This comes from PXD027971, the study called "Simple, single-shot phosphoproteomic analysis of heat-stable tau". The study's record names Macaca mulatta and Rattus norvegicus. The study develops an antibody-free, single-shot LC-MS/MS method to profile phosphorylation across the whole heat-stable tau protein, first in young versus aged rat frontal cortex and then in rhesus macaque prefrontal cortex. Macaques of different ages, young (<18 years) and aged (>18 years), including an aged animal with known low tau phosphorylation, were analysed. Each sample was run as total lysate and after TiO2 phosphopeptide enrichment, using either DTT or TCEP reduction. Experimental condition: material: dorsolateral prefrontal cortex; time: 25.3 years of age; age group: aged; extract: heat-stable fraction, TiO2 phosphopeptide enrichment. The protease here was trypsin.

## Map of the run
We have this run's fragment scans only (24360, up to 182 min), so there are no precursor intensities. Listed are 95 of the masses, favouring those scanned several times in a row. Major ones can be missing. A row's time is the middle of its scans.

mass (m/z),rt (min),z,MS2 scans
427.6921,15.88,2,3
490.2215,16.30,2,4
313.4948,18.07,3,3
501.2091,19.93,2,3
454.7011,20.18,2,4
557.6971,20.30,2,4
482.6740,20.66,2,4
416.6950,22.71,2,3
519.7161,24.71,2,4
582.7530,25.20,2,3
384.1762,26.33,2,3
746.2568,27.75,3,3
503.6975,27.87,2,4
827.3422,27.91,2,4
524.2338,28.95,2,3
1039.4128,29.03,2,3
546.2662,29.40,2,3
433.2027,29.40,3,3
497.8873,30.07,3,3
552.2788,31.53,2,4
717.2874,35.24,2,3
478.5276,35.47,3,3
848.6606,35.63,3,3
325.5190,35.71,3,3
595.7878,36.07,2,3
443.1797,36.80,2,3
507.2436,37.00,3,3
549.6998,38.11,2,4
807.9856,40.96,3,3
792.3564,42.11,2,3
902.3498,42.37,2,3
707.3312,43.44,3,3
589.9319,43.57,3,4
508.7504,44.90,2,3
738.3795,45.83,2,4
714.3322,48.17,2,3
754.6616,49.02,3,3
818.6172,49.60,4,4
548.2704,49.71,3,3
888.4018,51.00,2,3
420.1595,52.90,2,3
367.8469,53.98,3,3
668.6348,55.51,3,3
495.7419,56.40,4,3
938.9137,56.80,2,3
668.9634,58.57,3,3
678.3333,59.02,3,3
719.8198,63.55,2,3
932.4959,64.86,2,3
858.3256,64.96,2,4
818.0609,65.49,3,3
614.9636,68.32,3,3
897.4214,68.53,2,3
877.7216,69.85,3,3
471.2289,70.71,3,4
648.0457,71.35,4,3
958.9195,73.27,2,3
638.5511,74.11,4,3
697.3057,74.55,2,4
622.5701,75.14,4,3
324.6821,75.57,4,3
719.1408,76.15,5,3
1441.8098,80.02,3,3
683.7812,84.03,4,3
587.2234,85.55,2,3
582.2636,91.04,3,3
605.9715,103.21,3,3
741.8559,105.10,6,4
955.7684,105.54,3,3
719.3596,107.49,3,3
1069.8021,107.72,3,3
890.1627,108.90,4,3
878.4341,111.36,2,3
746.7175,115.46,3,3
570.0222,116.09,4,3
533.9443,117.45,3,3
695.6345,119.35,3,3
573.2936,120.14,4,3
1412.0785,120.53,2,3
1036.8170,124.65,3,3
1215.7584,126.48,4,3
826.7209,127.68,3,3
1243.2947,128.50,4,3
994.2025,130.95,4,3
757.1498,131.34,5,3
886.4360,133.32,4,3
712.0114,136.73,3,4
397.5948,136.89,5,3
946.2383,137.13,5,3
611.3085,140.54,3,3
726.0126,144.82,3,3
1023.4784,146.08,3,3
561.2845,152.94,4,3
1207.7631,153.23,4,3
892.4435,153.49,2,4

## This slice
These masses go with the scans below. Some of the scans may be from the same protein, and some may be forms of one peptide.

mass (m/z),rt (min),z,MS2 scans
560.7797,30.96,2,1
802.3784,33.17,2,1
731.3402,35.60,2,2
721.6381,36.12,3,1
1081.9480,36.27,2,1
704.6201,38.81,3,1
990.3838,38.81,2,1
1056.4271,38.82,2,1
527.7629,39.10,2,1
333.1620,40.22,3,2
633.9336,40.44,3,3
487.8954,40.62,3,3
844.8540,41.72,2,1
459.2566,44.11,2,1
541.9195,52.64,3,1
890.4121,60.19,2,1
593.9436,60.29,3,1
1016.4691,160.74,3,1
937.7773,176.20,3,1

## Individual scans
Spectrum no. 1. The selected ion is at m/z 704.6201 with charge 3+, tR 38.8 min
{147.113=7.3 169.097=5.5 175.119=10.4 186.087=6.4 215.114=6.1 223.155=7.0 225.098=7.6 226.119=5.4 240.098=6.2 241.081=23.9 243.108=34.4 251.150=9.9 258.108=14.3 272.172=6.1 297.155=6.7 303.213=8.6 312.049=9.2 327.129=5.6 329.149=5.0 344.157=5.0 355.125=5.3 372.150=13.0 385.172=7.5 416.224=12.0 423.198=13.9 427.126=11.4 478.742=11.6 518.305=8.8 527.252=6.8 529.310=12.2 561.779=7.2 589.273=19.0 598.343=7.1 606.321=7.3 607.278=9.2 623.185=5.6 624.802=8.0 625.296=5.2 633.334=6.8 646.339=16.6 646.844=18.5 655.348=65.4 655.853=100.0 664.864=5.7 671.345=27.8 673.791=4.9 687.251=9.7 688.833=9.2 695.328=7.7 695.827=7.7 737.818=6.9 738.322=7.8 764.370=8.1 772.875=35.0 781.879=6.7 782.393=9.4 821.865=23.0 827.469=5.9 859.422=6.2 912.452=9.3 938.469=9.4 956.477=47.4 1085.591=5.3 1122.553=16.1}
Putative IDs:
1. GGQEPAGAGS(+79.97)PS(+79.97)PPEDRNTK, probability 99%
Ions assigned:
{147.113=7.3(y1) 169.097=5.5(?) 175.119=10.4(?) 186.087=6.4(int GAG) 215.114=6.1(a3) 223.155=7.0(?) 225.098=7.6(b3-H2O) 226.119=5.4(int PAG) 240.098=6.2(?) 241.081=23.9(?) 243.108=34.4(b3) 251.150=9.9(?) 258.108=14.3(?) 272.172=6.1(?) 297.155=6.7(int PAGA) 303.213=8.6(?) 312.049=9.2(?) 327.129=5.6(?) 329.149=5.0(?) 344.157=5.0(a4) 355.125=5.3(b4-NH3) 372.150=13.0(b4) 385.172=7.5(?) 416.224=12.0(?) 423.198=13.9(?) 427.126=11.4(?) 478.742=11.6(y8²⁺) 518.305=8.8(y4) 527.252=6.8(?) 529.310=12.2(?) 561.779=7.2(y10-H3PO4²⁺) 589.273=19.0(?) 598.343=7.1(?) 606.321=7.3(?) 607.278=9.2(?) 623.185=5.6(?) 624.802=8.0(?) 625.296=5.2(?) 633.334=6.8(y5) 646.339=16.6(?) 646.844=18.5(?) 655.348=65.4(?) 655.853=100.0(?) 664.864=5.7(?) 671.345=27.8(?) 673.791=4.9(y12-H3PO4²⁺) 687.251=9.7(?) 688.833=9.2(?) 695.328=7.7(?) 695.827=7.7(?) 737.818=6.9(y14-H3PO4²⁺) 738.322=7.8(y14-H3PO4²⁺+i) 764.370=8.1(?) 772.875=35.0(?) 781.879=6.7(?) 782.393=9.4(?) 821.865=23.0(y16-H3PO4²⁺) 827.469=5.9(?) 859.422=6.2(y7) 912.452=9.3(?) 938.469=9.4(y8-H2O) 956.477=47.4(y8) 1085.591=5.3(?) 1122.553=16.1(y10-H3PO4)}

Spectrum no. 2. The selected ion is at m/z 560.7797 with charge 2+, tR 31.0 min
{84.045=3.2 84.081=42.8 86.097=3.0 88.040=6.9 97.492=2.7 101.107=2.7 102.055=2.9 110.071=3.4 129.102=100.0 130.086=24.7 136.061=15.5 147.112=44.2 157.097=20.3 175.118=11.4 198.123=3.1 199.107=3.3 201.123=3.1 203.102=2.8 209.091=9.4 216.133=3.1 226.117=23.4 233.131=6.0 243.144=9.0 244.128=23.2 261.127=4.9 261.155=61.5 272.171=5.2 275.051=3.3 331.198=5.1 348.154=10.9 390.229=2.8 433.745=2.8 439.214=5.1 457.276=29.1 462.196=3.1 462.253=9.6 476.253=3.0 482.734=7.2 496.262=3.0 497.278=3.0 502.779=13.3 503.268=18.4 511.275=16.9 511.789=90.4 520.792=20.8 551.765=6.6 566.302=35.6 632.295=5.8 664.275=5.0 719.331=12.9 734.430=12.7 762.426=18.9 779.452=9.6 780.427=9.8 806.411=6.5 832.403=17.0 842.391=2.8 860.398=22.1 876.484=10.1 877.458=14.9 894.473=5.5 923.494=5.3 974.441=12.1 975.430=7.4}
Putative IDs:
1. VGSPRS(+79.97)PVNK, probability 98%
Ions assigned:
{84.045=3.2(?) 84.081=42.8(imm K-NH3) 86.097=3.0(?) 88.040=6.9(?) 97.492=2.7(?) 101.107=2.7(imm K) 102.055=2.9(?) 110.071=3.4(?) 129.102=100.0(a2) 130.086=24.7(y1-NH3) 136.061=15.5(?) 147.112=44.2(y1) 157.097=20.3(b2) 175.118=11.4(?) 198.123=3.1(?) 199.107=3.3(?) 201.123=3.1(?) 203.102=2.8(?) 209.091=9.4(?) 216.133=3.1(a3) 226.117=23.4(b3-H2O) 233.131=6.0(?) 243.144=9.0(y2-H2O) 244.128=23.2(b3) 261.127=4.9(?) 261.155=61.5(y2) 272.171=5.2(?) 275.051=3.3(?) 331.198=5.1(?) 348.154=10.9(?) 390.229=2.8(y7-H3PO4²⁺) 433.745=2.8(y8-H3PO4²⁺) 439.214=5.1(y7²⁺) 457.276=29.1(y4) 462.196=3.1(?) 462.253=9.6(y9-H3PO4²⁺) 476.253=3.0(?) 482.734=7.2(y8²⁺) 496.262=3.0(?) 497.278=3.0(b5) 502.779=13.3(?) 503.268=18.4(?) 511.275=16.9(?) 511.789=90.4(p-H3PO4²⁺) 520.792=20.8(?) 551.765=6.6(p-H2O²⁺) 566.302=35.6(b6-H3PO4) 632.295=5.8(?) 664.275=5.0(b6) 719.331=12.9(?) 734.430=12.7(?) 762.426=18.9(b8-H3PO4) 779.452=9.6(y7-H3PO4) 780.427=9.8(?) 806.411=6.5(?) 832.403=17.0(a8) 842.391=2.8(b8-H2O) 860.398=22.1(b8) 876.484=10.1(?) 877.458=14.9(?) 894.473=5.5(?) 923.494=5.3(y9-H3PO4) 974.441=12.1(b9) 975.430=7.4(?)}

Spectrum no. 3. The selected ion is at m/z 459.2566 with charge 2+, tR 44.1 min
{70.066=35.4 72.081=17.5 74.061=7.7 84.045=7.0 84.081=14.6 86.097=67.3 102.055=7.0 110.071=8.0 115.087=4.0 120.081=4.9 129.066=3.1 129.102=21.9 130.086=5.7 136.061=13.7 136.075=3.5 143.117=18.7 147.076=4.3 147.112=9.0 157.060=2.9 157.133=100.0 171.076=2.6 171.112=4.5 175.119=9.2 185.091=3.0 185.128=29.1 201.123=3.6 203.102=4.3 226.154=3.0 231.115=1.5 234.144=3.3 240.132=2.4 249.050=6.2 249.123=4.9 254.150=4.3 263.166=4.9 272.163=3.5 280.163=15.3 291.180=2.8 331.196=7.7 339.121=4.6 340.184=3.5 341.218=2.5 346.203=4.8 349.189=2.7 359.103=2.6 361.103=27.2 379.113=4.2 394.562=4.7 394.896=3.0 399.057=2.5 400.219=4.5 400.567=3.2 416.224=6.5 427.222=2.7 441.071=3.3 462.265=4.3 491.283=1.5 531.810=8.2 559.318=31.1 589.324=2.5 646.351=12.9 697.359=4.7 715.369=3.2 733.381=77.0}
Putative IDs:
1. AISSPTVSR, probability 99%
Ions assigned:
{70.066=35.4(imm P) 72.081=17.5(imm V) 74.061=7.7(imm T) 84.045=7.0(?) 84.081=14.6(?) 86.097=67.3(imm L/I) 102.055=7.0(?) 110.071=8.0(?) 115.087=4.0(?) 120.081=4.9(?) 129.066=3.1(?) 129.102=21.9(?) 130.086=5.7(?) 136.061=13.7(?) 136.075=3.5(?) 143.117=18.7(?) 147.076=4.3(?) 147.112=9.0(?) 157.060=2.9(?) 157.133=100.0(a2) 171.076=2.6(?) 171.112=4.5(?) 175.119=9.2(y1) 185.091=3.0(int SP) 185.128=29.1(b2) 201.123=3.6(int IS) 203.102=4.3(?) 226.154=3.0(?) 231.115=1.5(?) 234.144=3.3(?) 240.132=2.4(?) 249.050=6.2(?) 249.123=4.9(?) 254.150=4.3(b3-H2O) 263.166=4.9(?) 272.163=3.5(b3) 280.163=15.3(y5²⁺) 291.180=2.8(?) 331.196=7.7(?) 339.121=4.6(?) 340.184=3.5(?) 341.218=2.5(?) 346.203=4.8(?) 349.189=2.7(?) 359.103=2.6(?) 361.103=27.2(?) 379.113=4.2(?) 394.562=4.7(?) 394.896=3.0(?) 399.057=2.5(?) 400.219=4.5(?) 400.567=3.2(?) 416.224=6.5(?) 427.222=2.7(?) 441.071=3.3(?) 462.265=4.3(y4) 491.283=1.5(?) 531.810=8.2(?) 559.318=31.1(y5) 589.324=2.5(?) 646.351=12.9(y6) 697.359=4.7(?) 715.369=3.2(y7-H2O) 733.381=77.0(y7)}

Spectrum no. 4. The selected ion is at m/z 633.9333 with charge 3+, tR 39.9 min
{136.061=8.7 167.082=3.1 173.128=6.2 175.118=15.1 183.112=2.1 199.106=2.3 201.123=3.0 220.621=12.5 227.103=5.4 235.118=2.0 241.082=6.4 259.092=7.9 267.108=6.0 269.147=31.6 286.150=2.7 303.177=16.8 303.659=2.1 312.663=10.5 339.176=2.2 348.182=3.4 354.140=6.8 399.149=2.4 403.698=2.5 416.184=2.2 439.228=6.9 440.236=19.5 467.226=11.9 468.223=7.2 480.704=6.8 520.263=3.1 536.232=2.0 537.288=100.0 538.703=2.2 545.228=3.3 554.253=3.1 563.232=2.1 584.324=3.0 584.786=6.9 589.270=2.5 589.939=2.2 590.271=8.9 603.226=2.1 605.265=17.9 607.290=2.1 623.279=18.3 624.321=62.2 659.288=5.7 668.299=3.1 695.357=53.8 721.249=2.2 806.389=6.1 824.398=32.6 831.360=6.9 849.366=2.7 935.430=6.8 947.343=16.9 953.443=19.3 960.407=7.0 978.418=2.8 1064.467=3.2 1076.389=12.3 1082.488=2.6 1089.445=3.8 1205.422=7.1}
Putative IDs:
1. LSEHSS(+79.97)PEEEASPHQR, probability 90%
2. LSEHS(+79.97)SPEEEASPHQR, probability 5%
Localization is not certain.
Ions assigned for the first candidate:
{136.061=8.7(?) 167.082=3.1(?) 173.128=6.2(a2) 175.118=15.1(y1) 183.112=2.1(b2-H2O) 199.106=2.3(int PE-CO) 201.123=3.0(b2) 220.621=12.5(y3²⁺) 227.103=5.4(int PE) 235.118=2.0(int PH) 241.082=6.4(int EE-H2O) 259.092=7.9(int EE) 267.108=6.0(int EH) 269.147=31.6(y4²⁺) 286.150=2.7(y2-NH3) 303.177=16.8(y2) 303.659=2.1(y5-H2O²⁺) 312.663=10.5(y5²⁺) 339.176=2.2(y6-H2O²⁺) 348.182=3.4(y6²⁺) 354.140=6.8(int SEH) 399.149=2.4(?) 403.698=2.5(y7-H2O²⁺) 416.184=2.2(?) 439.228=6.9(a4) 440.236=19.5(y3) 467.226=11.9(b4) 468.223=7.2(y8-H2O²⁺) 480.704=6.8(?) 520.263=3.1(y4-NH3) 536.232=2.0(?) 537.288=100.0(y4) 538.703=2.2(b9²⁺) 545.228=3.3(?) 554.253=3.1(b5) 563.232=2.1(?) 584.324=3.0(?) 584.786=6.9(?) 589.270=2.5(?) 589.939=2.2(?) 590.271=8.9(y10²⁺) 603.226=2.1(b10²⁺) 605.265=17.9(?) 607.290=2.1(y5-NH3) 623.279=18.3(b6-H3PO4) 624.321=62.2(y5) 659.288=5.7(?) 668.299=3.1(y12-H3PO4²⁺) 695.357=53.8(y6) 721.249=2.2(b6) 806.389=6.1(y7-H2O) 824.398=32.6(y7) 831.360=6.9(?) 849.366=2.7(b8-H3PO4) 935.430=6.8(y8-H2O) 947.343=16.9(b8) 953.443=19.3(y8) 960.407=7.0(?) 978.418=2.8(b9-H3PO4) 1064.467=3.2(y9-H2O) 1076.389=12.3(b9) 1082.488=2.6(y9) 1089.445=3.8(?) 1205.422=7.1(b10)}

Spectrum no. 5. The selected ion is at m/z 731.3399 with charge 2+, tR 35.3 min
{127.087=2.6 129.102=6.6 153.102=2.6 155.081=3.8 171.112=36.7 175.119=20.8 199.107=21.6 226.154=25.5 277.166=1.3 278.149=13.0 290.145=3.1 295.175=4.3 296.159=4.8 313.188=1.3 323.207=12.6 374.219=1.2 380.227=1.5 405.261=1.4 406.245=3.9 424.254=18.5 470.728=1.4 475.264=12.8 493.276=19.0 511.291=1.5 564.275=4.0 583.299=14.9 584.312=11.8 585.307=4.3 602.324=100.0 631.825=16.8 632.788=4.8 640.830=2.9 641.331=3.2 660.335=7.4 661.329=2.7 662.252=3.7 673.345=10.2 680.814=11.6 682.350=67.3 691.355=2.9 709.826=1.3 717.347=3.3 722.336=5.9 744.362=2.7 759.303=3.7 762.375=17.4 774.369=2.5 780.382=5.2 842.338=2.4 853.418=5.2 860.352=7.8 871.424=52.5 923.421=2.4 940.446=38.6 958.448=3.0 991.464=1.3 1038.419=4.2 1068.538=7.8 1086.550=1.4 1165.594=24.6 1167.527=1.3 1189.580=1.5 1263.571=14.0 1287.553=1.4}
Putative IDs:
1. TPPKS(+79.97)PGDPSKDR, probability 99%
Ions assigned:
{127.087=2.6(int PG-CO) 129.102=6.6(?) 153.102=2.6(?) 155.081=3.8(int PG) 171.112=36.7(a2) 175.119=20.8(y1) 199.107=21.6(b2) 226.154=25.5(int PK) 277.166=1.3(?) 278.149=13.0(b3-H2O) 290.145=3.1(y2) 295.175=4.3(int PSK-H2O) 296.159=4.8(b3) 313.188=1.3(int PSK) 323.207=12.6(int PPK) 374.219=1.2(?) 380.227=1.5(?) 405.261=1.4(?) 406.245=3.9(b4-H2O) 424.254=18.5(b4) 470.728=1.4(y9-H3PO4²⁺) 475.264=12.8(?) 493.276=19.0(b5-H3PO4) 511.291=1.5(?) 564.275=4.0(?) 583.299=14.9(y11-H3PO4²⁺) 584.312=11.8(y5-H2O) 585.307=4.3(?) 602.324=100.0(y5) 631.825=16.8(y12-H3PO4²⁺) 632.788=4.8(?) 640.830=2.9(?) 641.331=3.2(?) 660.335=7.4(?) 661.329=2.7(?) 662.252=3.7(int PKS(+79.97)PGD) 673.345=10.2(?) 680.814=11.6(y12²⁺) 682.350=67.3(p-H3PO4²⁺) 691.355=2.9(?) 709.826=1.3(?) 717.347=3.3(y6) 722.336=5.9(p-H2O²⁺) 744.362=2.7(?) 759.303=3.7(?) 762.375=17.4(b8-H3PO4) 774.369=2.5(y7) 780.382=5.2(?) 842.338=2.4(b8-H2O) 853.418=5.2(y8-H2O) 860.352=7.8(b8) 871.424=52.5(y8) 923.421=2.4(?) 940.446=38.6(y9-H3PO4) 958.448=3.0(?) 991.464=1.3(?) 1038.419=4.2(y9) 1068.538=7.8(y10-H3PO4) 1086.550=1.4(?) 1165.594=24.6(y11-H3PO4) 1167.527=1.3(?) 1189.580=1.5(b12-H3PO4) 1263.571=14.0(y11) 1287.553=1.4(b12)}

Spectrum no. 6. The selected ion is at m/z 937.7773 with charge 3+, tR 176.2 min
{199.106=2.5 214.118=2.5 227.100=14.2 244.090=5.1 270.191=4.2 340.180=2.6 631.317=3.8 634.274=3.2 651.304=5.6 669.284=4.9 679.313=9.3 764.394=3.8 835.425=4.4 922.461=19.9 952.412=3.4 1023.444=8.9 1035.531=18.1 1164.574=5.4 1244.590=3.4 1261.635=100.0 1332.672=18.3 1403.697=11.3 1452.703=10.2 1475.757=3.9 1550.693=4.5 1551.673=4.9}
Putative IDs:
1. RLS(+79.97)LESEGAGEGAAAAPELSALEEAFR, probability 90%
2. RLSLES(+79.97)EGAGEGAAAAPELSALEEAFR, probability 5%
Localization is not certain.
Ions assigned for the first candidate:
{199.106=2.5(int PE-CO) 214.118=2.5(int AAA) 227.100=14.2(int PE) 244.090=5.1(int GEG) 270.191=4.2(b2) 340.180=2.6(?) 631.317=3.8(y11²⁺) 634.274=3.2(y5-NH3) 651.304=5.6(y5) 669.284=4.9(b13²⁺) 679.313=9.3(b5) 764.394=3.8(y6) 835.425=4.4(y7) 922.461=19.9(y8) 952.412=3.4(b8) 1023.444=8.9(b9) 1035.531=18.1(y9) 1164.574=5.4(y10) 1244.590=3.4(y11-NH3) 1261.635=100.0(y11) 1332.672=18.3(y12) 1403.697=11.3(y13) 1452.703=10.2(b16-H3PO4) 1475.757=3.9(?) 1550.693=4.5(b16) 1551.673=4.9(?)}

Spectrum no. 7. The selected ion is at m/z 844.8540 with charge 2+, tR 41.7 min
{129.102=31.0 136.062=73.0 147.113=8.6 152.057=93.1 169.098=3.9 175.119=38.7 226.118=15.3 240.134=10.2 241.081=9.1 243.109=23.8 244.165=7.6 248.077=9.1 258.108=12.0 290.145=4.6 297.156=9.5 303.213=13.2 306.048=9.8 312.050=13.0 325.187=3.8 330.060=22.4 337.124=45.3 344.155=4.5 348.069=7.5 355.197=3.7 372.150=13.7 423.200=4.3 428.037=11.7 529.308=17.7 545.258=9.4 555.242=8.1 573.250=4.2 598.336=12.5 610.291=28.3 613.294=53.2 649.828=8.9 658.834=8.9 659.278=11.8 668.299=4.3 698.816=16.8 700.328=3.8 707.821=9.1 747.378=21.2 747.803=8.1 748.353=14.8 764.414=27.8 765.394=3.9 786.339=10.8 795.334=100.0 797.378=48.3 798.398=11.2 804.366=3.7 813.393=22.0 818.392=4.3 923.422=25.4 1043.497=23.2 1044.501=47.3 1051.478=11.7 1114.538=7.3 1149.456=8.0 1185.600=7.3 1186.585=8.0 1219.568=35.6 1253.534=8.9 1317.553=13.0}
Putative IDs:
1. GGQEPAGAGS(+79.97)PSPPEDR, probability 99%
Ions assigned:
{129.102=31.0(?) 136.062=73.0(?) 147.113=8.6(?) 152.057=93.1(?) 169.098=3.9(?) 175.119=38.7(y1) 226.118=15.3(int PAG) 240.134=10.2(?) 241.081=9.1(?) 243.109=23.8(b3) 244.165=7.6(?) 248.077=9.1(?) 258.108=12.0(?) 290.145=4.6(y2) 297.156=9.5(int PAGA) 303.213=13.2(?) 306.048=9.8(?) 312.050=13.0(?) 325.187=3.8(?) 330.060=22.4(?) 337.124=45.3(?) 344.155=4.5(a4) 348.069=7.5(?) 355.197=3.7(?) 372.150=13.7(b4) 423.200=4.3(?) 428.037=11.7(?) 529.308=17.7(?) 545.258=9.4(?) 555.242=8.1(?) 573.250=4.2(?) 598.336=12.5(?) 610.291=28.3(y13-H3PO4²⁺) 613.294=53.2(y5) 649.828=8.9(?) 658.834=8.9(?) 659.278=11.8(y13²⁺) 668.299=4.3(b8) 698.816=16.8(?) 700.328=3.8(y6) 707.821=9.1(?) 747.378=21.2(?) 747.803=8.1(?) 748.353=14.8(?) 764.414=27.8(?) 765.394=3.9(?) 786.339=10.8(?) 795.334=100.0(?) 797.378=48.3(y7) 798.398=11.2(?) 804.366=3.7(?) 813.393=22.0(?) 818.392=4.3(?) 923.422=25.4(y9-H3PO4) 1043.497=23.2(?) 1044.501=47.3(?) 1051.478=11.7(y11-H3PO4) 1114.538=7.3(?) 1149.456=8.0(y11) 1185.600=7.3(?) 1186.585=8.0(?) 1219.568=35.6(y13-H3PO4) 1253.534=8.9(?) 1317.553=13.0(y13)}

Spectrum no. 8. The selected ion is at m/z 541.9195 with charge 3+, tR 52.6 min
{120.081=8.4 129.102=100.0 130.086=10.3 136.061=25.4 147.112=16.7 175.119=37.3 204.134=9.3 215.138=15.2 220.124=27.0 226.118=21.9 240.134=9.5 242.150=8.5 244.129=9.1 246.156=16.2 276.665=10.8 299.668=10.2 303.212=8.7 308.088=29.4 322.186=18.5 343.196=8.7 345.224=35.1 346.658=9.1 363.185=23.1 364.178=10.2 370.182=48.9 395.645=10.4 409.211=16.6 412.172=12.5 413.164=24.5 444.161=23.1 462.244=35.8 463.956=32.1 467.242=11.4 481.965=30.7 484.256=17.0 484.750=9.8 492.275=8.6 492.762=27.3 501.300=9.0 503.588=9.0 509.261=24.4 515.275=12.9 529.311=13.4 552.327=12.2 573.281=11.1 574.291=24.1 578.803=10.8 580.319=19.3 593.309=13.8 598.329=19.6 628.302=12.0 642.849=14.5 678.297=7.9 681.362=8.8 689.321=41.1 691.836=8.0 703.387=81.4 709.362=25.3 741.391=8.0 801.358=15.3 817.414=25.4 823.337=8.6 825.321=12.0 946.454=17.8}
Putative IDs:
1. RSGS(+79.97)PLEKDNDGLR, probability 90%
2. RS(+79.97)GSPLEKDNDGLR, probability 10%
Localization is not certain.
Ions assigned for the first candidate:
{120.081=8.4(?) 129.102=100.0(?) 130.086=10.3(?) 136.061=25.4(?) 147.112=16.7(?) 175.119=37.3(y1) 204.134=9.3(?) 215.138=15.2(?) 220.124=27.0(?) 226.118=21.9(?) 240.134=9.5(?) 242.150=8.5(?) 244.129=9.1(?) 246.156=16.2(?) 276.665=10.8(?) 299.668=10.2(?) 303.212=8.7(?) 308.088=29.4(?) 322.186=18.5(?) 343.196=8.7(?) 345.224=35.1(y3) 346.658=9.1(?) 363.185=23.1(?) 364.178=10.2(?) 370.182=48.9(b4-H3PO4) 395.645=10.4(?) 409.211=16.6(y7²⁺) 412.172=12.5(?) 413.164=24.5(?) 444.161=23.1(?) 462.244=35.8(?) 463.956=32.1(?) 467.242=11.4(?) 481.965=30.7(?) 484.256=17.0(?) 484.750=9.8(?) 492.275=8.6(?) 492.762=27.3(?) 501.300=9.0(?) 503.588=9.0(?) 509.261=24.4(p-H3PO4³⁺) 515.275=12.9(?) 529.311=13.4(?) 552.327=12.2(?) 573.281=11.1(?) 574.291=24.1(y5) 578.803=10.8(y10²⁺) 580.319=19.3(b6-H3PO4) 593.309=13.8(?) 598.329=19.6(?) 628.302=12.0(?) 642.849=14.5(?) 678.297=7.9(b6) 681.362=8.8(?) 689.321=41.1(y6) 691.836=8.0(?) 703.387=81.4(?) 709.362=25.3(b7-H3PO4) 741.391=8.0(?) 801.358=15.3(?) 817.414=25.4(y7) 823.337=8.6(?) 825.321=12.0(?) 946.454=17.8(y8)}

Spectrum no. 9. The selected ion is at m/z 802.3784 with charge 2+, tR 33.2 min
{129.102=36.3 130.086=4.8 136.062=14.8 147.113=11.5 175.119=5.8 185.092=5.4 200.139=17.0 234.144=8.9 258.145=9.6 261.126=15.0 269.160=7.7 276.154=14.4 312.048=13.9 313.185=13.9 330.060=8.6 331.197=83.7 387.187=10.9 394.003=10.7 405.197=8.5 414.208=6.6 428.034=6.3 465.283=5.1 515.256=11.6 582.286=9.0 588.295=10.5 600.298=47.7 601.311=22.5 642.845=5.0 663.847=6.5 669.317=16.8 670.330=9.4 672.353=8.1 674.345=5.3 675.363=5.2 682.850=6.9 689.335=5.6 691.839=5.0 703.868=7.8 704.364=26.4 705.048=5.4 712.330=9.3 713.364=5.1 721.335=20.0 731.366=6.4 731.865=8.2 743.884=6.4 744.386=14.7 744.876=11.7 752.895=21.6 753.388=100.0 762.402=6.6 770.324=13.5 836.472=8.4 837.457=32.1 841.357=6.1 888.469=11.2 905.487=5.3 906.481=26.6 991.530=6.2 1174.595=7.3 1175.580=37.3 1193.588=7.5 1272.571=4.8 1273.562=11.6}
Putative IDs:
1. AAN(+0.98)RTPPKS(+79.97)PGDPSK, probability 90%
Ions assigned:
{129.102=36.3(y1-H2O) 130.086=4.8(y1-NH3) 136.062=14.8(?) 147.113=11.5(y1) 175.119=5.8(?) 185.092=5.4(int PS) 200.139=17.0(?) 234.144=8.9(y2) 258.145=9.6(?) 261.126=15.0(?) 269.160=7.7(?) 276.154=14.4(?) 312.048=13.9(?) 313.185=13.9(y3-H2O) 330.060=8.6(?) 331.197=83.7(y3) 387.187=10.9(?) 394.003=10.7(?) 405.197=8.5(?) 414.208=6.6(b4) 428.034=6.3(?) 465.283=5.1(?) 515.256=11.6(b5) 582.286=9.0(y6-H2O) 588.295=10.5(b12-H3PO4²⁺) 600.298=47.7(y6) 601.311=22.5(?) 642.845=5.0(?) 663.847=6.5(?) 669.317=16.8(y7-H3PO4) 670.330=9.4(?) 672.353=8.1(?) 674.345=5.3(?) 675.363=5.2(?) 682.850=6.9(?) 689.335=5.6(?) 691.839=5.0(?) 703.868=7.8(?) 704.364=26.4(?) 705.048=5.4(?) 712.330=9.3(?) 713.364=5.1(?) 721.335=20.0(?) 731.366=6.4(?) 731.865=8.2(?) 743.884=6.4(?) 744.386=14.7(?) 744.876=11.7(?) 752.895=21.6(?) 753.388=100.0(p-H3PO4²⁺) 762.402=6.6(?) 770.324=13.5(?) 836.472=8.4(?) 837.457=32.1(b8) 841.357=6.1(?) 888.469=11.2(?) 905.487=5.3(?) 906.481=26.6(b9-H3PO4) 991.530=6.2(?) 1174.595=7.3(?) 1175.580=37.3(b12-H3PO4) 1193.588=7.5(?) 1272.571=4.8(?) 1273.562=11.6(b12)}

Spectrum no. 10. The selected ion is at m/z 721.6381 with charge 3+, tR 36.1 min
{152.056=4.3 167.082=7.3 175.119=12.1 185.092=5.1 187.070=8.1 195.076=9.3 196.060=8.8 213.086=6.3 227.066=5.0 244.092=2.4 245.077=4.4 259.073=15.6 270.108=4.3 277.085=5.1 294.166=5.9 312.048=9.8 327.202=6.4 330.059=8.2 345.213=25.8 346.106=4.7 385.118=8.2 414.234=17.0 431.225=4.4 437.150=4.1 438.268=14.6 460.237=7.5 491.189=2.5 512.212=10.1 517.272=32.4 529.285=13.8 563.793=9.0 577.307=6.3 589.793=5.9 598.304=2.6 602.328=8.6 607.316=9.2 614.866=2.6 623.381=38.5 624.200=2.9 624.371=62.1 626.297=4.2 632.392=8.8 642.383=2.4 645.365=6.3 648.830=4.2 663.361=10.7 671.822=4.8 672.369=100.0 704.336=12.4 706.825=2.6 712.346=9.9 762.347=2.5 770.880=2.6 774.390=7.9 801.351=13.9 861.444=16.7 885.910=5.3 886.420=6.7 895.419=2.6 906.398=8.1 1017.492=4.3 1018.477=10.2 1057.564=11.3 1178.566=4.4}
Putative IDs:
1. EM(+15.99)SGSNETSS(+79.97)PVSEKPSASR, probability 85%
Ions assigned:
{152.056=4.3(?) 167.082=7.3(?) 175.119=12.1(y1) 185.092=5.1(?) 187.070=8.1(?) 195.076=9.3(?) 196.060=8.8(?) 213.086=6.3(b2-CH4SO) 227.066=5.0(?) 244.092=2.4(?) 245.077=4.4(?) 259.073=15.6(b2-H2O) 270.108=4.3(?) 277.085=5.1(b2) 294.166=5.9(?) 312.048=9.8(?) 327.202=6.4(?) 330.059=8.2(?) 345.213=25.8(?) 346.106=4.7(b3-H2O) 385.118=8.2(?) 414.234=17.0(?) 431.225=4.4(y8²⁺) 437.150=4.1(?) 438.268=14.6(?) 460.237=7.5(?) 491.189=2.5(?) 512.212=10.1(?) 517.272=32.4(y5) 529.285=13.8(y10²⁺) 563.793=9.0(y11-H3PO4²⁺) 577.307=6.3(?) 589.793=5.9(?) 598.304=2.6(?) 602.328=8.6(?) 607.316=9.2(y12-H3PO4²⁺) 614.866=2.6(?) 623.381=38.5(?) 624.200=2.9(?) 624.371=62.1(?) 626.297=4.2(?) 632.392=8.8(?) 642.383=2.4(?) 645.365=6.3(y6) 648.830=4.2(?) 663.361=10.7(?) 671.822=4.8(?) 672.369=100.0(?) 704.336=12.4(?) 706.825=2.6(y13²⁺) 712.346=9.9(?) 762.347=2.5(y14-H2O²⁺) 770.880=2.6(?) 774.390=7.9(?) 801.351=13.9(?) 861.444=16.7(y8) 885.910=5.3(?) 886.420=6.7(?) 895.419=2.6(?) 906.398=8.1(?) 1017.492=4.3(?) 1018.477=10.2(?) 1057.564=11.3(y10) 1178.566=4.4(?)}

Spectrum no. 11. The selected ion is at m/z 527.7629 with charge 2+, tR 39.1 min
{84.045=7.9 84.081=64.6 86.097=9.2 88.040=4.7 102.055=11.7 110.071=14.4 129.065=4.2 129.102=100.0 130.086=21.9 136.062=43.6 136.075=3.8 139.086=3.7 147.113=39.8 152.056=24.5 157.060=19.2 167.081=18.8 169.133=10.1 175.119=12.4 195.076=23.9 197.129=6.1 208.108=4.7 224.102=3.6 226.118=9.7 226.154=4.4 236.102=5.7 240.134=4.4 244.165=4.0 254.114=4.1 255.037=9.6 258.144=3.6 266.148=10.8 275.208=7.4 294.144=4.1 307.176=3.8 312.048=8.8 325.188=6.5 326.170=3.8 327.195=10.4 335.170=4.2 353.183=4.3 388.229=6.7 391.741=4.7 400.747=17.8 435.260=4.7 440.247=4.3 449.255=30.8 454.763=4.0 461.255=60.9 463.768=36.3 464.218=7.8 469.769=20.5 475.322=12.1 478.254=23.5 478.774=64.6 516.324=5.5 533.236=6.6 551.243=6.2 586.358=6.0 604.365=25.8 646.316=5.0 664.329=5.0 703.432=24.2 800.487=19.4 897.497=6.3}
Putative IDs:
1. SS(+79.97)PVESLKK, probability 95%
Ions assigned:
{84.045=7.9(imm E-H2O) 84.081=64.6(imm K-NH3) 86.097=9.2(imm L/I) 88.040=4.7(?) 102.055=11.7(imm E) 110.071=14.4(?) 129.065=4.2(?) 129.102=100.0(y1-H2O) 130.086=21.9(y1-NH3) 136.062=43.6(?) 136.075=3.8(?) 139.086=3.7(?) 147.113=39.8(y1) 152.056=24.5(?) 157.060=19.2(b2-H3PO4) 167.081=18.8(?) 169.133=10.1(?) 175.119=12.4(?) 195.076=23.9(?) 197.129=6.1(?) 208.108=4.7(?) 224.102=3.6(?) 226.118=9.7(?) 226.154=4.4(?) 236.102=5.7(?) 240.134=4.4(?) 244.165=4.0(?) 254.114=4.1(b3-H3PO4) 255.037=9.6(b2) 258.144=3.6(?) 266.148=10.8(?) 275.208=7.4(y2) 294.144=4.1(?) 307.176=3.8(?) 312.048=8.8(?) 325.188=6.5(?) 326.170=3.8(int PVE) 327.195=10.4(?) 335.170=4.2(?) 353.183=4.3(b4-H3PO4) 388.229=6.7(?) 391.741=4.7(y7-H2O²⁺) 400.747=17.8(y7²⁺) 435.260=4.7(y8-H3PO4²⁺) 440.247=4.3(?) 449.255=30.8(?) 454.763=4.0(?) 461.255=60.9(?) 463.768=36.3(?) 464.218=7.8(?) 469.769=20.5(?) 475.322=12.1(y4) 478.254=23.5(?) 478.774=64.6(p-H3PO4²⁺) 516.324=5.5(?) 533.236=6.6(?) 551.243=6.2(?) 586.358=6.0(y5-H2O) 604.365=25.8(y5) 646.316=5.0(?) 664.329=5.0(?) 703.432=24.2(y6) 800.487=19.4(y7) 897.497=6.3(?)}

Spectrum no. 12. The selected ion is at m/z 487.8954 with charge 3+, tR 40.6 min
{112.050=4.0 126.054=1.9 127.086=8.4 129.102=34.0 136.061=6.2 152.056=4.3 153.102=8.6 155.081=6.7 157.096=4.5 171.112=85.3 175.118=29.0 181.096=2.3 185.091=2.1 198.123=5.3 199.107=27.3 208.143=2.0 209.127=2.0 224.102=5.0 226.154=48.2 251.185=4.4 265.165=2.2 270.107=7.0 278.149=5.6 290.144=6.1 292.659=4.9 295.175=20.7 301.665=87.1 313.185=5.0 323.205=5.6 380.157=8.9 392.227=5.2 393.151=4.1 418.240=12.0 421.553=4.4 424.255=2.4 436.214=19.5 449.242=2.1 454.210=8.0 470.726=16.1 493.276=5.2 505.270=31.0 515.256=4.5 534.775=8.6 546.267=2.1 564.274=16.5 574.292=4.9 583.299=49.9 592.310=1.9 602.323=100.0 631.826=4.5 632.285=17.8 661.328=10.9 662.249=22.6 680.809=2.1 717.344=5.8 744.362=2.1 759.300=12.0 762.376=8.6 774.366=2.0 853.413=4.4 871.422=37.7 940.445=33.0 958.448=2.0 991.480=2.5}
The same neutral mass as scan 5, at another charge, but 5 min later. Recurring here: scan 5's b4, y1, y2, y5, y6, y7, y8 and y12²⁺.
Putative IDs:
1. TPPKS(+79.97)PGDPSKDR, probability 99%
Ions assigned:
{112.050=4.0(?) 126.054=1.9(?) 127.086=8.4(int PG-CO) 129.102=34.0(?) 136.061=6.2(?) 152.056=4.3(?) 153.102=8.6(?) 155.081=6.7(int PG) 157.096=4.5(int PS-CO) 171.112=85.3(a2) 175.118=29.0(y1) 181.096=2.3(b2-H2O) 185.091=2.1(int PS) 198.123=5.3(?) 199.107=27.3(b2) 208.143=2.0(?) 209.127=2.0(?) 224.102=5.0(?) 226.154=48.2(int PK) 251.185=4.4(?) 265.165=2.2(?) 270.107=7.0(int PGD) 278.149=5.6(b3-H2O) 290.144=6.1(y2) 292.659=4.9(y5-H2O²⁺) 295.175=20.7(int PSK-H2O) 301.665=87.1(y5²⁺) 313.185=5.0(int PSK) 323.205=5.6(int PPK) 380.157=8.9(?) 392.227=5.2(?) 393.151=4.1(int PKS(+79.97)) 418.240=12.0(y3) 421.553=4.4(?) 424.255=2.4(b4) 436.214=19.5(y8²⁺) 449.242=2.1(?) 454.210=8.0(y12³⁺) 470.726=16.1(y9-H3PO4²⁺) 493.276=5.2(b5-H3PO4) 505.270=31.0(y4) 515.256=4.5(?) 534.775=8.6(y10-H3PO4²⁺) 546.267=2.1(?) 564.274=16.5(?) 574.292=4.9(?) 583.299=49.9(y11-H3PO4²⁺) 592.310=1.9(?) 602.323=100.0(y5) 631.826=4.5(y12-H3PO4²⁺) 632.285=17.8(y11²⁺) 661.328=10.9(?) 662.249=22.6(int PKS(+79.97)PGD) 680.809=2.1(y12²⁺) 717.344=5.8(y6) 744.362=2.1(?) 759.300=12.0(?) 762.376=8.6(b8-H3PO4) 774.366=2.0(y7) 853.413=4.4(y8-H2O) 871.422=37.7(y8) 940.445=33.0(y9-H3PO4) 958.448=2.0(?) 991.480=2.5(?)}

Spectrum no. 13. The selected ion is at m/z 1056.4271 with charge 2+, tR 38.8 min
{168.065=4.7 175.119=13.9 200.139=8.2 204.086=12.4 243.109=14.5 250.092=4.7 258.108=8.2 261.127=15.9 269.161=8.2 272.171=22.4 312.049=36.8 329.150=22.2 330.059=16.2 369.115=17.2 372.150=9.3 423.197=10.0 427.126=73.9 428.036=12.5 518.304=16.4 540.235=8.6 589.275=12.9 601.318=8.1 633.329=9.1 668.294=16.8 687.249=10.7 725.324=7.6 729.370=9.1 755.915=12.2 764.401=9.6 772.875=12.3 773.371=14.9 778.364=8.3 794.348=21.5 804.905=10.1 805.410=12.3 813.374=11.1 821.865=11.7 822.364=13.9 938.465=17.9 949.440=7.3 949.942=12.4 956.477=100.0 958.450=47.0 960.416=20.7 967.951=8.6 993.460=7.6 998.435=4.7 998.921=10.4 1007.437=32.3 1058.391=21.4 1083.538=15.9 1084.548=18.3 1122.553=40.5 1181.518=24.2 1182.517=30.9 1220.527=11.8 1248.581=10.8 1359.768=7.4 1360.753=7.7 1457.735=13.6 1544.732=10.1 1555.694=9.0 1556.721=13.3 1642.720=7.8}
Same neutral mass as scan 1, at another charge and at about the same time. Recurring here: that scan's b3, b4, y4, y5 and y8.
Putative IDs:
1. GGQEPAGAGS(+79.97)PS(+79.97)PPEDRNTK, probability 90%
Ions assigned:
{168.065=4.7(?) 175.119=13.9(?) 200.139=8.2(?) 204.086=12.4(?) 243.109=14.5(b3) 250.092=4.7(?) 258.108=8.2(?) 261.127=15.9(?) 269.161=8.2(?) 272.171=22.4(?) 312.049=36.8(?) 329.150=22.2(?) 330.059=16.2(?) 369.115=17.2(?) 372.150=9.3(b4) 423.197=10.0(?) 427.126=73.9(?) 428.036=12.5(?) 518.304=16.4(y4) 540.235=8.6(b6) 589.275=12.9(?) 601.318=8.1(?) 633.329=9.1(y5) 668.294=16.8(b8) 687.249=10.7(?) 725.324=7.6(b9) 729.370=9.1(?) 755.915=12.2(?) 764.401=9.6(?) 772.875=12.3(?) 773.371=14.9(?) 778.364=8.3(?) 794.348=21.5(b10-H3PO4) 804.905=10.1(?) 805.410=12.3(?) 813.374=11.1(?) 821.865=11.7(y16-H3PO4²⁺) 822.364=13.9(y16-H3PO4²⁺+i) 938.465=17.9(y8-H2O) 949.440=7.3(?) 949.942=12.4(?) 956.477=100.0(y8) 958.450=47.0(?) 960.416=20.7(?) 967.951=8.6(?) 993.460=7.6(?) 998.435=4.7(?) 998.921=10.4(?) 1007.437=32.3(p-H3PO4²⁺) 1058.391=21.4(b12-H3PO4) 1083.538=15.9(?) 1084.548=18.3(?) 1122.553=40.5(y10-H3PO4) 1181.518=24.2(?) 1182.517=30.9(?) 1220.527=11.8(y10) 1248.581=10.8(?) 1359.768=7.4(?) 1360.753=7.7(?) 1457.735=13.6(?) 1544.732=10.1(?) 1555.694=9.0(?) 1556.721=13.3(?) 1642.720=7.8(y16-H3PO4)}

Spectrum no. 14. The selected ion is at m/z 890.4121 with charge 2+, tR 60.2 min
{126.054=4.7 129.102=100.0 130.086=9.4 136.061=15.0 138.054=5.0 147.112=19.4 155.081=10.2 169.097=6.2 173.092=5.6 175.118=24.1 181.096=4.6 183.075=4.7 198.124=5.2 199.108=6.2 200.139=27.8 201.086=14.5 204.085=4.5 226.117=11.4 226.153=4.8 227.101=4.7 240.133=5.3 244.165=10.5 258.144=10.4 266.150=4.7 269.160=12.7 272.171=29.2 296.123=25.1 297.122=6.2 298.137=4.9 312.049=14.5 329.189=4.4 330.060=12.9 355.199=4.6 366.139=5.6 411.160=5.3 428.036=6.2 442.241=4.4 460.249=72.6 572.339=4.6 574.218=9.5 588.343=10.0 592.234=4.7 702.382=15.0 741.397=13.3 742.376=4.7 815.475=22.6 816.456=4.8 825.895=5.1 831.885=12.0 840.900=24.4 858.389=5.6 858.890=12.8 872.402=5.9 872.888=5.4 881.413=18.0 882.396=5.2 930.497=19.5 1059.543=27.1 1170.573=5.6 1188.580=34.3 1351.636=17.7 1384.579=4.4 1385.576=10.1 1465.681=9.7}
Putative IDs:
1. EANNYEEDLNKPTSR, probability 99%
Ions assigned:
{126.054=4.7(?) 129.102=100.0(?) 130.086=9.4(?) 136.061=15.0(?) 138.054=5.0(?) 147.112=19.4(?) 155.081=10.2(?) 169.097=6.2(?) 173.092=5.6(a2) 175.118=24.1(y1) 181.096=4.6(int PT-H2O) 183.075=4.7(b2-H2O) 198.124=5.2(?) 199.108=6.2(int PT) 200.139=27.8(?) 201.086=14.5(b2) 204.085=4.5(?) 226.117=11.4(?) 226.153=4.8(int KP) 227.101=4.7(?) 240.133=5.3(?) 244.165=10.5(?) 258.144=10.4(?) 266.150=4.7(?) 269.160=12.7(?) 272.171=29.2(?) 296.123=25.1(?) 297.122=6.2(b3-H2O) 298.137=4.9(?) 312.049=14.5(?) 329.189=4.4(?) 330.060=12.9(?) 355.199=4.6(?) 366.139=5.6(?) 411.160=5.3(b4-H2O) 428.036=6.2(?) 442.241=4.4(y4-H2O) 460.249=72.6(y4) 572.339=4.6(?) 574.218=9.5(b5-H2O) 588.343=10.0(y5) 592.234=4.7(b5) 702.382=15.0(y6) 741.397=13.3(?) 742.376=4.7(?) 815.475=22.6(y7) 816.456=4.8(?) 825.895=5.1(y14²⁺) 831.885=12.0(?) 840.900=24.4(?) 858.389=5.6(?) 858.890=12.8(?) 872.402=5.9(?) 872.888=5.4(?) 881.413=18.0(p-H2O²⁺) 882.396=5.2(?) 930.497=19.5(y8) 1059.543=27.1(y9) 1170.573=5.6(y10-H2O) 1188.580=34.3(y10) 1351.636=17.7(y11) 1384.579=4.4(?) 1385.576=10.1(?) 1465.681=9.7(y12)}

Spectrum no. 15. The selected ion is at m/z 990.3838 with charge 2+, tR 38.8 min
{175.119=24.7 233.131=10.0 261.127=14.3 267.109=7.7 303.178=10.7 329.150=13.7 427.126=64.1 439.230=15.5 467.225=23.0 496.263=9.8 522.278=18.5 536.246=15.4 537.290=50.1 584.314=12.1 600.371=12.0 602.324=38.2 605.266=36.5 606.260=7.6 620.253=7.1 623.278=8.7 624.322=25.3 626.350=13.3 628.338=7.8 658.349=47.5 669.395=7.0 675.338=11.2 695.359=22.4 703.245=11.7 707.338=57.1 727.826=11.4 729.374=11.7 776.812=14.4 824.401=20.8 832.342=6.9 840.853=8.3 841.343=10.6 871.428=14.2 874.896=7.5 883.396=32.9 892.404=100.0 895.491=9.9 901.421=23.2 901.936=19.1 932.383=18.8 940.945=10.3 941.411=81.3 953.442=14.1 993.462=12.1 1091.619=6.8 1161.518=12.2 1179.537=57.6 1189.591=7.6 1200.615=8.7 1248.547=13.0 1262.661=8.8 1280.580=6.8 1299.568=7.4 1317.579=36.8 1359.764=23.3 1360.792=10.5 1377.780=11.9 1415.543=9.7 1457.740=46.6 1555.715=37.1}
Compared with scan 4, this peptide measures about 79.97 Da heavier. Shared peaks include that scan's b4, y1, y2, y4, y5, y6, y7 and y8.
Putative IDs:
1. LSEHS(+79.97)S(+79.97)PEEEASPHQR, probability 99%
Ions assigned:
{175.119=24.7(y1) 233.131=10.0(?) 261.127=14.3(?) 267.109=7.7(?) 303.178=10.7(y2) 329.150=13.7(?) 427.126=64.1(?) 439.230=15.5(a4) 467.225=23.0(b4) 496.263=9.8(?) 522.278=18.5(?) 536.246=15.4(b5-H3PO4) 537.290=50.1(y4) 584.314=12.1(?) 600.371=12.0(?) 602.324=38.2(?) 605.266=36.5(?) 606.260=7.6(?) 620.253=7.1(?) 623.278=8.7(?) 624.322=25.3(y5) 626.350=13.3(?) 628.338=7.8(?) 658.349=47.5(?) 669.395=7.0(?) 675.338=11.2(?) 695.359=22.4(y6) 703.245=11.7(b6-H3PO4) 707.338=57.1(?) 727.826=11.4(?) 729.374=11.7(?) 776.812=14.4(y13-H3PO4²⁺) 824.401=20.8(y7) 832.342=6.9(?) 840.853=8.3(?) 841.343=10.6(?) 871.428=14.2(?) 874.896=7.5(?) 883.396=32.9(?) 892.404=100.0(?) 895.491=9.9(?) 901.421=23.2(?) 901.936=19.1(?) 932.383=18.8(?) 940.945=10.3(?) 941.411=81.3(?) 953.442=14.1(y8) 993.462=12.1(?) 1091.619=6.8(?) 1161.518=12.2(y10-H2O) 1179.537=57.6(y10) 1189.591=7.6(?) 1200.615=8.7(?) 1248.547=13.0(?) 1262.661=8.8(?) 1280.580=6.8(?) 1299.568=7.4(?) 1317.579=36.8(?) 1359.764=23.3(?) 1360.792=10.5(?) 1377.780=11.9(?) 1415.543=9.7(?) 1457.740=46.6(?) 1555.715=37.1(?)}

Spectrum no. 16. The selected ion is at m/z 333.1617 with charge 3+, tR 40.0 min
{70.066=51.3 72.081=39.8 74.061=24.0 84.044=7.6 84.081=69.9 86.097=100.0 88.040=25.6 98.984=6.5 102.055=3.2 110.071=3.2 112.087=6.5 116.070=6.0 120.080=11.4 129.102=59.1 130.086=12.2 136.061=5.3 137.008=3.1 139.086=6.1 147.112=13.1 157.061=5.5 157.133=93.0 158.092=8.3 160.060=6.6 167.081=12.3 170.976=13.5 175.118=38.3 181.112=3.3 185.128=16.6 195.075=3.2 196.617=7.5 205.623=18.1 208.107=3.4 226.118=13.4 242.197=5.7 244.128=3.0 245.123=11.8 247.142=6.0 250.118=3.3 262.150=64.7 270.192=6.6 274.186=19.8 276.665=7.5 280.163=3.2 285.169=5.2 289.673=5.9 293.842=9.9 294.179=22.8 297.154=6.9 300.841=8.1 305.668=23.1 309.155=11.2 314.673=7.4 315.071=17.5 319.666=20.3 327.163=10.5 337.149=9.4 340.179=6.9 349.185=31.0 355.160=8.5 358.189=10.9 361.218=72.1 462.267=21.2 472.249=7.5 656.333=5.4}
Relative to scan 3, the neutral mass is about 79.96 Da heavier. The peaks in common include that scan's b2, y1, y4 and y5²⁺.
Putative IDs:
1. AISS(+79.97)PTVSR, probability 95%
Ions assigned:
{70.066=51.3(imm P) 72.081=39.8(imm V) 74.061=24.0(imm T) 84.044=7.6(?) 84.081=69.9(?) 86.097=100.0(imm L/I) 88.040=25.6(?) 98.984=6.5(?) 102.055=3.2(?) 110.071=3.2(?) 112.087=6.5(imm R-NH3) 116.070=6.0(?) 120.080=11.4(?) 129.102=59.1(?) 130.086=12.2(?) 136.061=5.3(?) 137.008=3.1(?) 139.086=6.1(?) 147.112=13.1(?) 157.061=5.5(?) 157.133=93.0(a2) 158.092=8.3(y1-NH3) 160.060=6.6(?) 167.081=12.3(?) 170.976=13.5(?) 175.118=38.3(y1) 181.112=3.3(y3²⁺) 185.128=16.6(b2) 195.075=3.2(?) 196.617=7.5(?) 205.623=18.1(?) 208.107=3.4(?) 226.118=13.4(?) 242.197=5.7(?) 244.128=3.0(?) 245.123=11.8(y2-NH3) 247.142=6.0(?) 250.118=3.3(?) 262.150=64.7(y2) 270.192=6.6(?) 274.186=19.8(?) 276.665=7.5(?) 280.163=3.2(y5²⁺) 285.169=5.2(?) 289.673=5.9(?) 293.842=9.9(?) 294.179=22.8(?) 297.154=6.9(?) 300.841=8.1(?) 305.668=23.1(?) 309.155=11.2(?) 314.673=7.4(y6-H3PO4²⁺) 315.071=17.5(?) 319.666=20.3(?) 327.163=10.5(?) 337.149=9.4(?) 340.179=6.9(?) 349.185=31.0(?) 355.160=8.5(?) 358.189=10.9(y7-H3PO4²⁺) 361.218=72.1(y3) 462.267=21.2(y4) 472.249=7.5(?) 656.333=5.4(?)}

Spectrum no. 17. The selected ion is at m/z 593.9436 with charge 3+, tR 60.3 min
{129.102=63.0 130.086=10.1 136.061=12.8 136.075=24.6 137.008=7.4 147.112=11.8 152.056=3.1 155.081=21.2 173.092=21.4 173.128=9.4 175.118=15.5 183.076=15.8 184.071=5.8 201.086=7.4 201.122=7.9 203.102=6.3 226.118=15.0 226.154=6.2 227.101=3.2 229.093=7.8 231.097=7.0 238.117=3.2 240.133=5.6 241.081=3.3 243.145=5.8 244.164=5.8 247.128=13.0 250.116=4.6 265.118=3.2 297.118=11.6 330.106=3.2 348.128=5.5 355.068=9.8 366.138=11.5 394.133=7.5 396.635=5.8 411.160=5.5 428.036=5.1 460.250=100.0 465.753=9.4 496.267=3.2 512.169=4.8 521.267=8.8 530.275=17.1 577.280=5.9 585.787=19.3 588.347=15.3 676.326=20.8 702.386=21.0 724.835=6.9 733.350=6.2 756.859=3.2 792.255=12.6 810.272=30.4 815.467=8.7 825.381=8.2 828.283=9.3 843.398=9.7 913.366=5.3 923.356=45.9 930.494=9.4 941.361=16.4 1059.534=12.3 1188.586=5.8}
The same neutral mass as scan 14, in a different charge state and at about the same time. Shared peaks include that scan's y1, y4, y5, y6, y7, y8, y9 and y10.
Putative IDs:
1. EANNYEEDLNKPTSR, probability 99%
Ions assigned:
{129.102=63.0(?) 130.086=10.1(?) 136.061=12.8(?) 136.075=24.6(imm Y) 137.008=7.4(?) 147.112=11.8(?) 152.056=3.1(?) 155.081=21.2(?) 173.092=21.4(a2) 173.128=9.4(?) 175.118=15.5(y1) 183.076=15.8(b2-H2O) 184.071=5.8(?) 201.086=7.4(b2) 201.122=7.9(?) 203.102=6.3(?) 226.118=15.0(?) 226.154=6.2(int KP) 227.101=3.2(?) 229.093=7.8(int NN) 231.097=7.0(?) 238.117=3.2(?) 240.133=5.6(?) 241.081=3.3(?) 243.145=5.8(int NK) 244.164=5.8(?) 247.128=13.0(?) 250.116=4.6(?) 265.118=3.2(?) 297.118=11.6(b3-H2O) 330.106=3.2(?) 348.128=5.5(?) 355.068=9.8(?) 366.138=11.5(?) 394.133=7.5(?) 396.635=5.8(?) 411.160=5.5(b4-H2O) 428.036=5.1(?) 460.250=100.0(y4) 465.753=9.4(y8²⁺) 496.267=3.2(?) 512.169=4.8(?) 521.267=8.8(y9-H2O²⁺) 530.275=17.1(y9²⁺) 577.280=5.9(?) 585.787=19.3(y10-H2O²⁺) 588.347=15.3(y5) 676.326=20.8(y11²⁺) 702.386=21.0(y6) 724.835=6.9(y12-NH3²⁺) 733.350=6.2(y12²⁺) 756.859=3.2(?) 792.255=12.6(?) 810.272=30.4(?) 815.467=8.7(y7) 825.381=8.2(?) 828.283=9.3(?) 843.398=9.7(?) 913.366=5.3(?) 923.356=45.9(?) 930.494=9.4(y8) 941.361=16.4(?) 1059.534=12.3(y9) 1188.586=5.8(y10)}

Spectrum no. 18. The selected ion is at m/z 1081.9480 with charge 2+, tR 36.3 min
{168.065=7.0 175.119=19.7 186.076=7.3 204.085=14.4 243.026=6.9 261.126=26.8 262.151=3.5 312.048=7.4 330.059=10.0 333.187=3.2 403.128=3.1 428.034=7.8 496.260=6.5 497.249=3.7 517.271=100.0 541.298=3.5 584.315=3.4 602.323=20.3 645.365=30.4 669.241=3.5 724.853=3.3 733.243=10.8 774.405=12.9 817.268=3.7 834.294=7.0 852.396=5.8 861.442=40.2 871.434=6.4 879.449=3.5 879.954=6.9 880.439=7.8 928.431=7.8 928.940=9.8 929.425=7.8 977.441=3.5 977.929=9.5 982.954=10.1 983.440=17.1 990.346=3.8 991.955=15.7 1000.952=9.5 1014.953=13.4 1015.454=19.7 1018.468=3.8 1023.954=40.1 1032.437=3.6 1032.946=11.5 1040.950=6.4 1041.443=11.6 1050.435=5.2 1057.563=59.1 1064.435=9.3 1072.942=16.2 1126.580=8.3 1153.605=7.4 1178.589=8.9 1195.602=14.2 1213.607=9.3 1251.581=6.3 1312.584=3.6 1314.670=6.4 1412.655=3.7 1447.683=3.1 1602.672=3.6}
Same neutral mass as scan 10, in a different charge state and at about the same time. Recurring here: that scan's y1, y5, y6, y8 and y10.
Putative IDs:
1. EM(+15.99)SGSNETSS(+79.97)PVSEKPSASR, probability 95%
Ions assigned:
{168.065=7.0(?) 175.119=19.7(y1) 186.076=7.3(?) 204.085=14.4(?) 243.026=6.9(?) 261.126=26.8(?) 262.151=3.5(y2) 312.048=7.4(?) 330.059=10.0(?) 333.187=3.2(y3) 403.128=3.1(b4-H2O) 428.034=7.8(?) 496.260=6.5(?) 497.249=3.7(?) 517.271=100.0(y5) 541.298=3.5(int PVSEK) 584.315=3.4(?) 602.323=20.3(?) 645.365=30.4(y6) 669.241=3.5(?) 724.853=3.3(?) 733.243=10.8(b7-H2O) 774.405=12.9(y7) 817.268=3.7(?) 834.294=7.0(b8-H2O) 852.396=5.8(?) 861.442=40.2(y8) 871.434=6.4(?) 879.449=3.5(?) 879.954=6.9(?) 880.439=7.8(?) 928.431=7.8(?) 928.940=9.8(?) 929.425=7.8(?) 977.441=3.5(?) 977.929=9.5(?) 982.954=10.1(?) 983.440=17.1(?) 990.346=3.8(?) 991.955=15.7(?) 1000.952=9.5(?) 1014.953=13.4(?) 1015.454=19.7(?) 1018.468=3.8(?) 1023.954=40.1(?) 1032.437=3.6(?) 1032.946=11.5(?) 1040.950=6.4(?) 1041.443=11.6(?) 1050.435=5.2(?) 1057.563=59.1(y10) 1064.435=9.3(?) 1072.942=16.2(p-H2O²⁺) 1126.580=8.3(y11-H3PO4) 1153.605=7.4(?) 1178.589=8.9(?) 1195.602=14.2(?) 1213.607=9.3(y12-H3PO4) 1251.581=6.3(?) 1312.584=3.6(?) 1314.670=6.4(y13-H3PO4) 1412.655=3.7(?) 1447.683=3.1(?) 1602.672=3.6(?)}

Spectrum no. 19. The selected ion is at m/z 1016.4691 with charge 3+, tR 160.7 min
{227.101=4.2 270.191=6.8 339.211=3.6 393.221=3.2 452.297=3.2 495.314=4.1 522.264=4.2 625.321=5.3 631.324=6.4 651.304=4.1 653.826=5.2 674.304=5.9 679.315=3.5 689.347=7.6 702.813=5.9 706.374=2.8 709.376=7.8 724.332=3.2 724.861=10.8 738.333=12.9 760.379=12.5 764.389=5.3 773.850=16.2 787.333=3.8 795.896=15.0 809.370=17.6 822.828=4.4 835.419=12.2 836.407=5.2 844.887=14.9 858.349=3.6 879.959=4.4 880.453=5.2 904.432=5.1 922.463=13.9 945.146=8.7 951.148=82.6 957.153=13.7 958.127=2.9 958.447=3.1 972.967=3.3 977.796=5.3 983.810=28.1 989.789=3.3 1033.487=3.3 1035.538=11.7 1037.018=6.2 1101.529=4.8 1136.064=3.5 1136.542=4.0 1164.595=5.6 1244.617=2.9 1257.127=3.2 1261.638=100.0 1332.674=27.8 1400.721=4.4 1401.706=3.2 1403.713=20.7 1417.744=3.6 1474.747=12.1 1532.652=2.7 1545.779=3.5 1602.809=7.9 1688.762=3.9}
Putative IDs:
1. RLS(+79.97)LES(+79.97)EGAGEGAAAAPELSALEEAFRR, probability 90%
Ions assigned:
{227.101=4.2(?) 270.191=6.8(b2) 339.211=3.6(b3-H3PO4) 393.221=3.2(?) 452.297=3.2(b4-H3PO4) 495.314=4.1(?) 522.264=4.2(?) 625.321=5.3(?) 631.324=6.4(?) 651.304=4.1(?) 653.826=5.2(?) 674.304=5.9(?) 679.315=3.5(b5) 689.347=7.6(?) 702.813=5.9(?) 706.374=2.8(?) 709.376=7.8(y12²⁺) 724.332=3.2(?) 724.861=10.8(?) 738.333=12.9(?) 760.379=12.5(?) 764.389=5.3(?) 773.850=16.2(?) 787.333=3.8(?) 795.896=15.0(?) 809.370=17.6(?) 822.828=4.4(?) 835.419=12.2(?) 836.407=5.2(?) 844.887=14.9(?) 858.349=3.6(?) 879.959=4.4(y17²⁺) 880.453=5.2(y17²⁺+i) 904.432=5.1(?) 922.463=13.9(?) 945.146=8.7(?) 951.148=82.6(?) 957.153=13.7(?) 958.127=2.9(?) 958.447=3.1(?) 972.967=3.3(?) 977.796=5.3(?) 983.810=28.1(p-H3PO4³⁺) 989.789=3.3(?) 1033.487=3.3(?) 1035.538=11.7(?) 1037.018=6.2(y21²⁺) 1101.529=4.8(y22²⁺) 1136.064=3.5(?) 1136.542=4.0(?) 1164.595=5.6(?) 1244.617=2.9(?) 1257.127=3.2(y25-H3PO4²⁺) 1261.638=100.0(?) 1332.674=27.8(?) 1400.721=4.4(y12-NH3) 1401.706=3.2(?) 1403.713=20.7(?) 1417.744=3.6(y12) 1474.747=12.1(?) 1532.652=2.7(b16-H3PO4) 1545.779=3.5(?) 1602.809=7.9(?) 1688.762=3.9(?)}

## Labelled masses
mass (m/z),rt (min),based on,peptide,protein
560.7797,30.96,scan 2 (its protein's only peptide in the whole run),VGSPRS(+79.97)PVNK,ASTN1 (rests on one peptide)
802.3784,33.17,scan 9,AAN(+0.98)RTPPKS(+79.97)PGDPSK,TPPP
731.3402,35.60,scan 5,TPPKS(+79.97)PGDPSKDR,TPPP
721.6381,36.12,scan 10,EM(+15.99)SGSNETSS(+79.97)PVSEKPSASR,SRCIN1
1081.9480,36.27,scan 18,EM(+15.99)SGSNETSS(+79.97)PVSEKPSASR,SRCIN1
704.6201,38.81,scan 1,GGQEPAGAGS(+79.97)PS(+79.97)PPEDRNTK,Cadherin domain-containing protein (G7MVC1)
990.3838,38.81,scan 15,LSEHS(+79.97)S(+79.97)PEEEASPHQR,PPP1R1B
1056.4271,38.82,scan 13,GGQEPAGAGS(+79.97)PS(+79.97)PPEDRNTK,Cadherin domain-containing protein (G7MVC1)
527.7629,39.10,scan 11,SS(+79.97)PVESLKK,EIF4ENIF1
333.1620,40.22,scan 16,AISS(+79.97)PTVSR,TPPP
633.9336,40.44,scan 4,LSEHSS(+79.97)PEEEASPHQR (site uncertain),PPP1R1B
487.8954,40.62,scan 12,TPPKS(+79.97)PGDPSKDR,TPPP
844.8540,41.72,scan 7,GGQEPAGAGS(+79.97)PSPPEDR,Cadherin domain-containing protein (G7MVC1)
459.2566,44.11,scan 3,AISSPTVSR,TPPP
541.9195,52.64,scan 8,RSGS(+79.97)PLEKDNDGLR (site uncertain),EIF4ENIF1
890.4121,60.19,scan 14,EANNYEEDLNKPTSR,Secretogranin-3 (A0A8J8YHC9)
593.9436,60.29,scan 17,EANNYEEDLNKPTSR,Secretogranin-3 (A0A8J8YHC9)
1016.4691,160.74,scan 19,RLS(+79.97)LES(+79.97)EGAGEGAAAAPELSALEEAFRR,TPPP
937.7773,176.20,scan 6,RLS(+79.97)LESEGAGEGAAAAPELSALEEAFR (site uncertain),TPPP

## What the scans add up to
- Scans 1, 7 and 13: 2 peptides of Cadherin domain-containing protein (EGK_16962, G7MVC1). These scans cover residues 1180-1199 of its 1255 residues.
- Scans 3, 5, 6, 9, 12, 16 and 19: 5 peptides of Tubulin polymerization-promoting protein (TPPP, F6YD17). These scans cover residues 10-26, 30-57 and 157-165 of its 219 residues.
- Scans 8 and 11: 2 peptides of Eukaryotic translation initiation factor 4E nuclear import factor 1 (EIF4ENIF1, F6QCK1). These scans cover residues 237-245 and 295-308 of its 1121 residues.